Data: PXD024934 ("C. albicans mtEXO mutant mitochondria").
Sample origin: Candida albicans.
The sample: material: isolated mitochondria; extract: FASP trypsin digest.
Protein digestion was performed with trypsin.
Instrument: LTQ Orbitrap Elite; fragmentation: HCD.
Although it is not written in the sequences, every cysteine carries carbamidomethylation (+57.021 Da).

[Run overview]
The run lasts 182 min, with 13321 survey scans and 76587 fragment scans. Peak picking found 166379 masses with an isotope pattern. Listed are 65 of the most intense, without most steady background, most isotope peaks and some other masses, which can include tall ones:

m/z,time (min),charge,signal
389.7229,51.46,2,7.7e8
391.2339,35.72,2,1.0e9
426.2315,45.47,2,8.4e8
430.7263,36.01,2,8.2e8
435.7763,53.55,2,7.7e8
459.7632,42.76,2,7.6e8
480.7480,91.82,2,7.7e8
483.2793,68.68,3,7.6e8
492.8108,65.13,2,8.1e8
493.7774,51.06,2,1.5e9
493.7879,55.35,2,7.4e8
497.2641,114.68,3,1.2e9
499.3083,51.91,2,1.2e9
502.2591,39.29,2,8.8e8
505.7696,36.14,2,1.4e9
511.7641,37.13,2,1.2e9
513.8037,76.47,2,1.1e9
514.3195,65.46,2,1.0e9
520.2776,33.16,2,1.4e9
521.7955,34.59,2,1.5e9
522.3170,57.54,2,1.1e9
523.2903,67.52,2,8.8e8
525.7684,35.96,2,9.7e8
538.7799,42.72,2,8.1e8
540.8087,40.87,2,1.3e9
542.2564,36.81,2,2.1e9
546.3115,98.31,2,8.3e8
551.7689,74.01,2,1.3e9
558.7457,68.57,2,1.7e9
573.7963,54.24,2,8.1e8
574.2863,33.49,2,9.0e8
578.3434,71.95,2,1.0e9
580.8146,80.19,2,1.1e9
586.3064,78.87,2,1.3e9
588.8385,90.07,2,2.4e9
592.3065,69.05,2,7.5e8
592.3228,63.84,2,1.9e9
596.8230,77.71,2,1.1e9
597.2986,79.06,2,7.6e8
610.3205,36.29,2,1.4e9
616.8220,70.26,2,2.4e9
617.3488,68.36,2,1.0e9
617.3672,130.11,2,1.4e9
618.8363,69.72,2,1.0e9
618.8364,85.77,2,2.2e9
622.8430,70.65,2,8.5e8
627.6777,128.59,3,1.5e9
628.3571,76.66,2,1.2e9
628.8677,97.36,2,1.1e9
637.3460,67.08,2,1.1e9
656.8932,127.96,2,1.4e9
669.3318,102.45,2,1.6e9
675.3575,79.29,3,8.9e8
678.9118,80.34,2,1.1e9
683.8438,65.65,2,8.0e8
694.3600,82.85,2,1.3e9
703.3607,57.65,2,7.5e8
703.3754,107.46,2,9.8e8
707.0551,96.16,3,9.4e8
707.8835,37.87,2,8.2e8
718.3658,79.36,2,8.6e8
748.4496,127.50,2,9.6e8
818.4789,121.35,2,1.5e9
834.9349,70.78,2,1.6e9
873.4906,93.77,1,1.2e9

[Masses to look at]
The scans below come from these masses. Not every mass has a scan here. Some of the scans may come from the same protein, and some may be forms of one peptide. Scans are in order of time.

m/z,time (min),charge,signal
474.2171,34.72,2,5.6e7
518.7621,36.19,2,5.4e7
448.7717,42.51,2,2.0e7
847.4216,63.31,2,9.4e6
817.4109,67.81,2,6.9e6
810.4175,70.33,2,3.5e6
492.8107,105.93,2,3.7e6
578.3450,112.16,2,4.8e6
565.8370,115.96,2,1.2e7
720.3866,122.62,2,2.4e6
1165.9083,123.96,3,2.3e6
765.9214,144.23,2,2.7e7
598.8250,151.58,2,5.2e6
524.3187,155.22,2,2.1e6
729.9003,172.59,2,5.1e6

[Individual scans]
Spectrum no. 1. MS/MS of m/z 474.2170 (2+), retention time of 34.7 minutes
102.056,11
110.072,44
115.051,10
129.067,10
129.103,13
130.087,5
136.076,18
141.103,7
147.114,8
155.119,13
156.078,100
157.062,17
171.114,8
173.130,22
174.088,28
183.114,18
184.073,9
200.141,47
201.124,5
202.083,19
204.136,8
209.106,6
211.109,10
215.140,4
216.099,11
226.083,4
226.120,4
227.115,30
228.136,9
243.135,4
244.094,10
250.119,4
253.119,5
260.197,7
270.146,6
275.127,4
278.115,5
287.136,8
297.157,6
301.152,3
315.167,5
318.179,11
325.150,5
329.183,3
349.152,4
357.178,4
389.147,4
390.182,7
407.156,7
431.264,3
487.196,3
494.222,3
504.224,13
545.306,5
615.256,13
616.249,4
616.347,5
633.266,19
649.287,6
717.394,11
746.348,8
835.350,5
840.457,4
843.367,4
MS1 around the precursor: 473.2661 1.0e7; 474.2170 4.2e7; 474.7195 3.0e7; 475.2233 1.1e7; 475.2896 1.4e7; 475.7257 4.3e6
Assigned peaks: nothing assigned
Top candidate: unidentified
Several fragments fit a peptide of similar m/z: NLTANINGK, charge 2, m/z 472.76; its peaks: y1 147.114, y2 204.136, b2 228.136, y3 318.179, b3 329.183, y4 431.264, y5 545.306, y7 717.394

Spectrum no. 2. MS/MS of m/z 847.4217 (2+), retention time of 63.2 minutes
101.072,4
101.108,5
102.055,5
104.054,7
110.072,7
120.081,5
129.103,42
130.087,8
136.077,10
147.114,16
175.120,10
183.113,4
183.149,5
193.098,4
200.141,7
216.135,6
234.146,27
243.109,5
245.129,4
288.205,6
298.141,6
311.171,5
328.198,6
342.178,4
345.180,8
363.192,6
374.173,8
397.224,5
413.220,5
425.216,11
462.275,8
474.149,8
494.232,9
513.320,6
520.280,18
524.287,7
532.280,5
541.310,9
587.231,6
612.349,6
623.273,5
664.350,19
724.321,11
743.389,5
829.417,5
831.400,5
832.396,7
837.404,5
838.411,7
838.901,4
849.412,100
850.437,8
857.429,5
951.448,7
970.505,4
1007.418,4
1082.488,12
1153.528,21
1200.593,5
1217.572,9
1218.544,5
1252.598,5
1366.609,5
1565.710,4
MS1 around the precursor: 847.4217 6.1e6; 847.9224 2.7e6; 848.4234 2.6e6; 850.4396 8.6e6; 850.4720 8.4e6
Assigned peaks:
147.114,y1
234.146,y2
363.192,y3
494.232,y4
623.273,y5
724.321,y6
837.404,y7
951.448,y8
1082.488,y9
1153.528,y10
1252.598,y11
1565.710,y14
200.141,b2
328.198,b3
541.310,b5
612.349,b6
743.389,b7
857.429,b8
970.505,b9
1200.593,b11
129.103,y1-H2O
130.087,y1-NH3
216.135,y2-H2O
345.180,y3-H2O
183.113,b2-NH3
311.171,b3-NH3
425.216,b4-NH3
524.287,b5-NH3
101.108,a1
513.320,a5
838.411,parent-H2O++
838.901,parent-NH3++
243.109,int QN
342.178,int QNV
101.072,imm. Q
102.055,imm. E
104.054,imm. M
Top candidate: KAQNVAMNLTEMESK - almost certain, 99%
Source protein: Ent3p (ENT3, A0A1D8PGL6)

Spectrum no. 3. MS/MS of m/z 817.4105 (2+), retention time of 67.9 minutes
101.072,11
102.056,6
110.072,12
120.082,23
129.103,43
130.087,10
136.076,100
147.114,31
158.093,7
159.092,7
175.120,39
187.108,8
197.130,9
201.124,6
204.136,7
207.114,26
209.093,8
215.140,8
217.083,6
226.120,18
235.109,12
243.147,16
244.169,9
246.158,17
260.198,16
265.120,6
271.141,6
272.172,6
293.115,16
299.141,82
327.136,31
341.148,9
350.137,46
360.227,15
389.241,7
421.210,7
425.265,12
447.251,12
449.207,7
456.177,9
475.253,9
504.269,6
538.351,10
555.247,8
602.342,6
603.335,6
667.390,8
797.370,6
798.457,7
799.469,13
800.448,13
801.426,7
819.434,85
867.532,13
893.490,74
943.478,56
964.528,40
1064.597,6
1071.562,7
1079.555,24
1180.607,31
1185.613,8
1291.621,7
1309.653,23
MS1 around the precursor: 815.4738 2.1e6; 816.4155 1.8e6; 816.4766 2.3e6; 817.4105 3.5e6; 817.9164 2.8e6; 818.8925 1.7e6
Assigned peaks:
147.114,y1
260.198,y2
389.241,y3
504.269,y4
603.335,y5
943.478,y9
1185.613,y11
235.109,b2
350.137,b3
449.207,b4
129.103,y1-H2O
130.087,y1-NH3
207.114,a2
421.210,a4
226.120,int PGA
341.148,int PGAD
555.247,int PGADVD
102.056,imm. E
120.082,imm. F
Top candidate: SFDVNKPGADVDELK - almost certain, 99%
Source protein: Eukaryotic translation initiation factor 2 subunit gamma (GCD11, Q5AGF6)
Probable co-eluting peptide: YYETDAPEEIHLR, charge 2, m/z 818.39; its peaks: y1 175.120, b2 327.136, y3 425.265, b3 456.177, y4 538.351, y5 667.390, y7 893.490, y8 964.528, y9 1079.555, y10 1180.607, y11 1309.653

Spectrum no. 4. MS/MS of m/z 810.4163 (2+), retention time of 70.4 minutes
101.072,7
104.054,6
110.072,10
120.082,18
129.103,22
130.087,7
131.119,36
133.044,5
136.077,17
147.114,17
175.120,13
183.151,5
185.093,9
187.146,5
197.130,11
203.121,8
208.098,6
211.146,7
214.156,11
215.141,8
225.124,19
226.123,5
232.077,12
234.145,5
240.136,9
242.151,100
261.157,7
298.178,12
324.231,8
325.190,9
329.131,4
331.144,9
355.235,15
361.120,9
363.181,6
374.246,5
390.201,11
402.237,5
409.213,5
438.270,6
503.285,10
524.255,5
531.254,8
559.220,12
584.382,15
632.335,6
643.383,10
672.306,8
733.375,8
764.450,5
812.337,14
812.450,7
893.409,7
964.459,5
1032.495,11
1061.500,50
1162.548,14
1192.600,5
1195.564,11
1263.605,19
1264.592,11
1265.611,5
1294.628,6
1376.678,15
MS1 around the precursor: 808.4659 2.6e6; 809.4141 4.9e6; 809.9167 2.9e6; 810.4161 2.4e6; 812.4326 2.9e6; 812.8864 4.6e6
Assigned peaks:
147.114,y1
390.201,y3
503.285,y4
632.335,y5
733.375,y6
893.409,y7
1061.500,y9
531.254,y9++
1162.548,y10
1263.605,y11
1376.678,y12
242.151,b2
355.235,b3
129.103,y1-H2O
130.087,y1-NH3
225.124,b2-NH3
438.270,b4-H2O
214.156,a2
187.146,int LT-CO
197.130,int LT-H2O
215.141,int LT
232.077,int AC
329.131,int PAC
559.220,int PACTE
672.306,int PACTEI
101.072,imm. Q
133.044,imm. C(cam)
Top candidate: LQLTTPACTEINEK at M+2 - almost certain, 99%
Source protein: Eukaryotic translation initiation factor 2 subunit gamma (GCD11, Q5AGF6)

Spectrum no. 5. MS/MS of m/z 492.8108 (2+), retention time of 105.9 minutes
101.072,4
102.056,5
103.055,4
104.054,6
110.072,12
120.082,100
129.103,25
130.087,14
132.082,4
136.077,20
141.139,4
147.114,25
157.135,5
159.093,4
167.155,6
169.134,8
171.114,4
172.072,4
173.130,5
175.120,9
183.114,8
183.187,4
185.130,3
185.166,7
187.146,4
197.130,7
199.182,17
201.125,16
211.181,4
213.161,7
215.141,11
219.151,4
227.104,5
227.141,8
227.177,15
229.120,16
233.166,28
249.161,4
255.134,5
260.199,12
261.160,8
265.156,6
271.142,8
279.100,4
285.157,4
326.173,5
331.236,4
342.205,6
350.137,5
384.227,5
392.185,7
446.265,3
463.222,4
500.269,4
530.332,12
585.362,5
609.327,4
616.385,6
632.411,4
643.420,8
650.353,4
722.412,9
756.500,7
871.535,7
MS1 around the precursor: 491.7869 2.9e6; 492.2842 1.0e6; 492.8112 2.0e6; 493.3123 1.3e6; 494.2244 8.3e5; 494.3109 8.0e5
Assigned peaks:
147.114,y1
260.199,y2
530.332,y5
643.420,y6
756.500,y7
871.535,y8
229.120,b2
342.205,b3
129.103,y1-H2O
130.087,y1-NH3
609.327,b6-NH3
201.125,a2
271.142,int GNV
285.157,int IGN
384.227,int IGNV
Top candidate: IDLIGNVLK - almost certain, 99%
Source protein: Armadillo-like helical domain-containing protein (CAALFM_CR05500CA, Q59M47)

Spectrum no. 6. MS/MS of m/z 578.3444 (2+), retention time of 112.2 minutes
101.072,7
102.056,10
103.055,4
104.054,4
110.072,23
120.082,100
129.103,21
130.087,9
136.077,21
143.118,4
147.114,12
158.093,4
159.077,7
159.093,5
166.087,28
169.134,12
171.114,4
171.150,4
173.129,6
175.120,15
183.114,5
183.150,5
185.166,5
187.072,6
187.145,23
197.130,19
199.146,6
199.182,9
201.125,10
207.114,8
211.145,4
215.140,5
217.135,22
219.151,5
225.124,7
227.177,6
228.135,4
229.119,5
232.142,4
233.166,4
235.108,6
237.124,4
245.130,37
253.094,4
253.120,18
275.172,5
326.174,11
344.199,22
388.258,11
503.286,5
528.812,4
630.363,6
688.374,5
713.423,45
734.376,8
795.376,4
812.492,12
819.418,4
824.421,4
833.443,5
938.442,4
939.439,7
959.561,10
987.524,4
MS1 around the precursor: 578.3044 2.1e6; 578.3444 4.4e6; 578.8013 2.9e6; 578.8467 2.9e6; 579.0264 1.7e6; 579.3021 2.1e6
Assigned peaks:
147.114,y1
275.172,y3
388.258,y4
503.286,y5
713.423,y7
812.492,y8
959.561,y9
528.812,y10++
197.130,b2
344.199,b3
129.103,y1-H2O
130.087,y1-NH3
201.125,y2-NH3
169.134,a2
326.174,int PLD
120.082,imm. F
Top candidate: VPFVPLDLGAK - almost certain, 99%
Source protein: Armadillo-like helical domain-containing protein (CAALFM_CR05500CA, Q59M47)

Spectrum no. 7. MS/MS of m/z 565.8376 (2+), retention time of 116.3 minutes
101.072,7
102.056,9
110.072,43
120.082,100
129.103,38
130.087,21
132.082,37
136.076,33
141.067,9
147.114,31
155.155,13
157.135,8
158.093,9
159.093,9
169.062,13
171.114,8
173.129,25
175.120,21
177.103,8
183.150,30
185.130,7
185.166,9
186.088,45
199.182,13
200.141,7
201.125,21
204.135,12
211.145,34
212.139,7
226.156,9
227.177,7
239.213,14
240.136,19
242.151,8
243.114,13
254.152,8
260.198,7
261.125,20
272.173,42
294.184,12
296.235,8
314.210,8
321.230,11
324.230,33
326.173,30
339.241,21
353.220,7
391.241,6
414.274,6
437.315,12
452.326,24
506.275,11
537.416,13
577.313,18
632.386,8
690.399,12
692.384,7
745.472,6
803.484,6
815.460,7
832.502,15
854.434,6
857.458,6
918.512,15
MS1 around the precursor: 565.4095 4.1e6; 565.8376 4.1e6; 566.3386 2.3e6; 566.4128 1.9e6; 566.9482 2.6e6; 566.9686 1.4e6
Assigned peaks:
147.114,y1
260.198,y2
391.241,y3
632.386,y5
745.472,y6
832.502,y7
186.088,b2
129.103,y1-H2O
130.087,y1-NH3
169.062,b2-NH3
158.093,a2
101.072,imm. Q
Top candidate: ANISLIQMLK - almost certain, 99%
Source protein: Ent3p (ENT3, A0A1D8PGL6)

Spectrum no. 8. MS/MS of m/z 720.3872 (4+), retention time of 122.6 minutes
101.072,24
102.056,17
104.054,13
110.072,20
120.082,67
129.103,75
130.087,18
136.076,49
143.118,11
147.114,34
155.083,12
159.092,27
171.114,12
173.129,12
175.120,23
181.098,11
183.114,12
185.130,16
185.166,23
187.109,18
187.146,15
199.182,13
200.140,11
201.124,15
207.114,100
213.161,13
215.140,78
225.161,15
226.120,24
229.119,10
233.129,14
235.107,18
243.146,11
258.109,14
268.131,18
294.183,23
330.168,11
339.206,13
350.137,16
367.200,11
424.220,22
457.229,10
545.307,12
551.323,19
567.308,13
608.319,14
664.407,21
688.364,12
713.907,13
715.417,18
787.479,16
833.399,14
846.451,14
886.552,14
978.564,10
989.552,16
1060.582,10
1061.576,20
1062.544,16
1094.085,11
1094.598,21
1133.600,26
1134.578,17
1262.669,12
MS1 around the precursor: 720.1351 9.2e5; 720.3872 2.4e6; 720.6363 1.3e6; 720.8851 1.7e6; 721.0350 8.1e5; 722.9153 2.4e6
Assigned peaks:
147.114,y1
294.183,y2
551.323,y5
664.407,y6
978.564,y10
1094.085,y23++
235.107,b2
350.137,b3
129.103,y1-H2O
130.087,y1-NH3
207.114,a2
226.120,int PGA
243.146,int KGG
457.229,int VDEL
102.056,imm. E
120.082,imm. F
Top candidate: SFDVNKPGADVDELKGGVAGGSILTGVFK at M+1 - highly likely, 90%
Source protein: Eukaryotic translation initiation factor 2 subunit gamma (GCD11, Q5AGF6)

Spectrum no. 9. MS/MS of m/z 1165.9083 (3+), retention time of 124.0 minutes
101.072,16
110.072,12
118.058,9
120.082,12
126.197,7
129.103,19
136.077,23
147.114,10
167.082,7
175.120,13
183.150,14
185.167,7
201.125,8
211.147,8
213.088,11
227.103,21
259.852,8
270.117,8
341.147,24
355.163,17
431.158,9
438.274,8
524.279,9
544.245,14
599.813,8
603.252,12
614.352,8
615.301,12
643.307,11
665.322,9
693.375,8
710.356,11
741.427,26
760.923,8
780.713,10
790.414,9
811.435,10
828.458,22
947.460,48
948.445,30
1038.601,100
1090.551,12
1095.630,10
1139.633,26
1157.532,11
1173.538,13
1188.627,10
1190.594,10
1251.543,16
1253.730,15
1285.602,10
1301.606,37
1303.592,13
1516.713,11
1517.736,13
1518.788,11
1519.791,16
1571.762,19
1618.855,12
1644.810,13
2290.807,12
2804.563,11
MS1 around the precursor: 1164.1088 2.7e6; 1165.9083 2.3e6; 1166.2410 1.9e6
Assigned peaks:
175.120,y1
741.427,y6
828.458,y7
1038.601,y9
1139.633,y10
947.460,b9
1173.538,b11
1301.606,b12
811.435,y7-NH3
341.147,int PEN
355.163,int PEQ
101.072,imm. Q
120.082,imm. F
Top candidate: KEFEEGGGLPEQPENPDFNELTPLSPEIINR - highly likely, 90%
Source protein: Eukaryotic translation initiation factor 2 subunit gamma (GCD11, Q5AGF6)

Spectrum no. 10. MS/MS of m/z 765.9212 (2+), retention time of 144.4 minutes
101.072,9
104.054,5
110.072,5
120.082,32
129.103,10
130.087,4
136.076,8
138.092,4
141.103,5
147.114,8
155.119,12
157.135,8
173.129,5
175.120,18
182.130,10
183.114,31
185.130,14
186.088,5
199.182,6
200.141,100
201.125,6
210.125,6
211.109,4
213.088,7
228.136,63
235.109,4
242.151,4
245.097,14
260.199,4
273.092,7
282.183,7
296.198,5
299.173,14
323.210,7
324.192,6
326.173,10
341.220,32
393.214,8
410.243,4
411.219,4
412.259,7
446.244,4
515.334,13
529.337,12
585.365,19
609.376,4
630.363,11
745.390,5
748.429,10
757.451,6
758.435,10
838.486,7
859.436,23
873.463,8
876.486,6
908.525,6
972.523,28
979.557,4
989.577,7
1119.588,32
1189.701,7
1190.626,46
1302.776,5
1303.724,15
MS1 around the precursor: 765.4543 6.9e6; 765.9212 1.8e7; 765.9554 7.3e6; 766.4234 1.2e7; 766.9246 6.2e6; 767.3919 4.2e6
Assigned peaks:
175.120,y1
515.334,y4
630.363,y5
745.390,y6
859.436,y7
972.523,y8
1119.588,y9
1190.626,y10
1303.724,y11
228.136,b2
341.220,b3
412.259,b4
210.125,b2-H2O
211.109,b2-NH3
323.210,b3-H2O
324.192,b3-NH3
200.141,a2
157.135,int IA-CO
185.130,int IA
446.244,int AFLN
120.082,imm. F
Top candidate: NLIAFLNDDNLIR - almost certain, 99%
Source protein: Ent3p (ENT3, A0A1D8PGL6)
Probable co-eluting peptide: QVLSLLQYPDLLK, charge 2, m/z 765.45; its peaks: y1 147.114, y2 260.199, y5 585.365, y6 748.429, y7 876.486, y8 989.577, y11 1302.776

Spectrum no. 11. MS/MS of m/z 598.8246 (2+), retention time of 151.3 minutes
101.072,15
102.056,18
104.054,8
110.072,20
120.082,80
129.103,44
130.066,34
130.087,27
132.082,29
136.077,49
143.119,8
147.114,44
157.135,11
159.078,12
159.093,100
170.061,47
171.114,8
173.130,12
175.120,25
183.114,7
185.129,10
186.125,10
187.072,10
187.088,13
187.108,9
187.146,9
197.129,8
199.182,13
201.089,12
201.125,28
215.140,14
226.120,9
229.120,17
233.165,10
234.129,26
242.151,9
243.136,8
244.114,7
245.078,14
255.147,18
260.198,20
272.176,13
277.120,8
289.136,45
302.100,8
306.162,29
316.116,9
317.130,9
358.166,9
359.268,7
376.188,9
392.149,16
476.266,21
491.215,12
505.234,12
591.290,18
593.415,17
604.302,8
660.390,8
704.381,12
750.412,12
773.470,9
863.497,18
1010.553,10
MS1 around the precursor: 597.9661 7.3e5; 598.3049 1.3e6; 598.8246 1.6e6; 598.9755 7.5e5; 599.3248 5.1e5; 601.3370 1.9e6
Assigned peaks:
147.114,y1
260.198,y2
359.268,y3
750.412,y6
863.497,y7
1010.553,y8
129.103,y1-H2O
130.087,y1-NH3
306.162,a2
358.166,int LDE
376.188,int FLD
392.149,int DEF
491.215,int DEFV
505.234,int FLDE
102.056,imm. E
120.082,imm. F
159.093,imm. W
Top candidate: WFLDEFVIK - almost certain, 99%
Source protein: Pyridoxal 5'-phosphate synthase glutaminase subunit (SNO1, A0A1D8PCS7)

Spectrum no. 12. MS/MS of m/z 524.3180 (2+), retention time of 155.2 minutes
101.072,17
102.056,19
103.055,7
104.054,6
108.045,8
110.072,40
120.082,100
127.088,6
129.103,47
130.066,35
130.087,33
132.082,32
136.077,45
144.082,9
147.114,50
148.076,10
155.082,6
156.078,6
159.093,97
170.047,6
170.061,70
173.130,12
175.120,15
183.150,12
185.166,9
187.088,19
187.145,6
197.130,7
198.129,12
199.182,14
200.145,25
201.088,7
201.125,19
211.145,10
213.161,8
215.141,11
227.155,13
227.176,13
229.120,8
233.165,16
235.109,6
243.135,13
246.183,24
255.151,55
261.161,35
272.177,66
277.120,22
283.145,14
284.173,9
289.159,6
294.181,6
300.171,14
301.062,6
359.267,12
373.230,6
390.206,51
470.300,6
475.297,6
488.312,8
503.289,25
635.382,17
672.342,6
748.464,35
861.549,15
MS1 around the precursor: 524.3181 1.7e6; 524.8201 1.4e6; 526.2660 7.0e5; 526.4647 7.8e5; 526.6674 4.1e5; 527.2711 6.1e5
Assigned peaks:
147.114,y1
246.183,y2
359.267,y3
488.312,y4
635.382,y5
748.464,y6
861.549,y7
300.171,b2
129.103,y1-H2O
130.087,y1-NH3
470.300,y4-H2O
272.177,a2
390.206,int LFE
503.289,int LLFE
102.056,imm. E
120.082,imm. F
159.093,imm. W
Top candidate: WLLFELVK - almost certain, 99%
Source protein: Geranylgeranyl transferase type-2 subunit alpha (BET4, O93829)

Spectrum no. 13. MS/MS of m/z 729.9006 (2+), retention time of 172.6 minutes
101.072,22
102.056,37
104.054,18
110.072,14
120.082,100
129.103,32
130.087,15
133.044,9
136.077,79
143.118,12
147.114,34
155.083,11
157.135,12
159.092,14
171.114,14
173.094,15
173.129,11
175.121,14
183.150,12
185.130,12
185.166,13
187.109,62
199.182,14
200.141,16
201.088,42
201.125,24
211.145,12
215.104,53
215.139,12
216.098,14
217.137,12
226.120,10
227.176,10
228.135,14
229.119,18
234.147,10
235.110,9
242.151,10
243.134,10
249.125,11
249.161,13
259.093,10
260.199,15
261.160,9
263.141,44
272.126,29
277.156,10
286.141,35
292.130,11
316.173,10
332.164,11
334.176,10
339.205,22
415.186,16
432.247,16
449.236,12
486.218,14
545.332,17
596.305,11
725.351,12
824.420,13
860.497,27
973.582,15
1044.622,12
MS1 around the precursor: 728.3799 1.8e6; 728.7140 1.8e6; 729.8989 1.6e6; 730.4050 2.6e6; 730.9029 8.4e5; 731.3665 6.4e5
Assigned peaks:
147.114,y1
260.199,y2
432.247,y4
545.332,y5
860.497,y8
973.582,y9
1044.622,y10
215.104,b2
286.141,b3
415.186,b4
486.218,b5
129.103,y1-H2O
130.087,y1-NH3
187.109,a2
272.126,int AEA
316.173,int AIM
102.056,imm. E
104.054,imm. M
Top candidate: DVAEAIMAILGDLK - almost certain, 99%
Source protein: Actin cytoskeleton-regulatory complex protein SLA1 (SLA1, Q5ALV2)

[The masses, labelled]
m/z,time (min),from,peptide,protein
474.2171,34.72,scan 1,not assigned,-
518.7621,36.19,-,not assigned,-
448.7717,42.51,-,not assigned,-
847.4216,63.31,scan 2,KAQNVAMNLTEMESK,ENT3
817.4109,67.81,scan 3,SFDVNKPGADVDELK,GCD11
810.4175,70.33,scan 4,LQLTTPACTEINEK at M+2,GCD11
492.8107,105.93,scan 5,IDLIGNVLK,Armadillo-like helical domain-containing protein (Q59M47)
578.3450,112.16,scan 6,VPFVPLDLGAK,Armadillo-like helical domain-containing protein (Q59M47)
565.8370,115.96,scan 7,ANISLIQMLK,ENT3
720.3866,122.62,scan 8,SFDVNKPGADVDELKGGVAGGSILTGVFK at M+1,GCD11
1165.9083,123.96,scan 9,KEFEEGGGLPEQPENPDFNELTPLSPEIINR,GCD11
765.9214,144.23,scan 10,NLIAFLNDDNLIR,ENT3
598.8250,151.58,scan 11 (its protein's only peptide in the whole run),WFLDEFVIK,SNO1 (rests on one peptide)
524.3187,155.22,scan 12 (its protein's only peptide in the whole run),WLLFELVK,BET4 (rests on one peptide)
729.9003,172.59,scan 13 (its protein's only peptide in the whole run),DVAEAIMAILGDLK,SLA1 (rests on one peptide)

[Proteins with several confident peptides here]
- Scans 2, 7 and 10: 3 peptides of Ent3p (ENT3, A0A1D8PGL6). These scans cover residues 22-36, 112-121 and 143-155 of its 452 residues.
- Scans 3, 4, 8 and 9: 4 peptides of Eukaryotic translation initiation factor 2 subunit gamma (GCD11, Q5AGF6). These scans cover residues 73-103, 326-354 and 492-505 of its 534 residues.
- Scans 5 and 6: 2 peptides of Armadillo-like helical domain-containing protein (CAALFM_CR05500CA, Q59M47). These scans cover residues 181-189 and 602-612 of its 878 residues.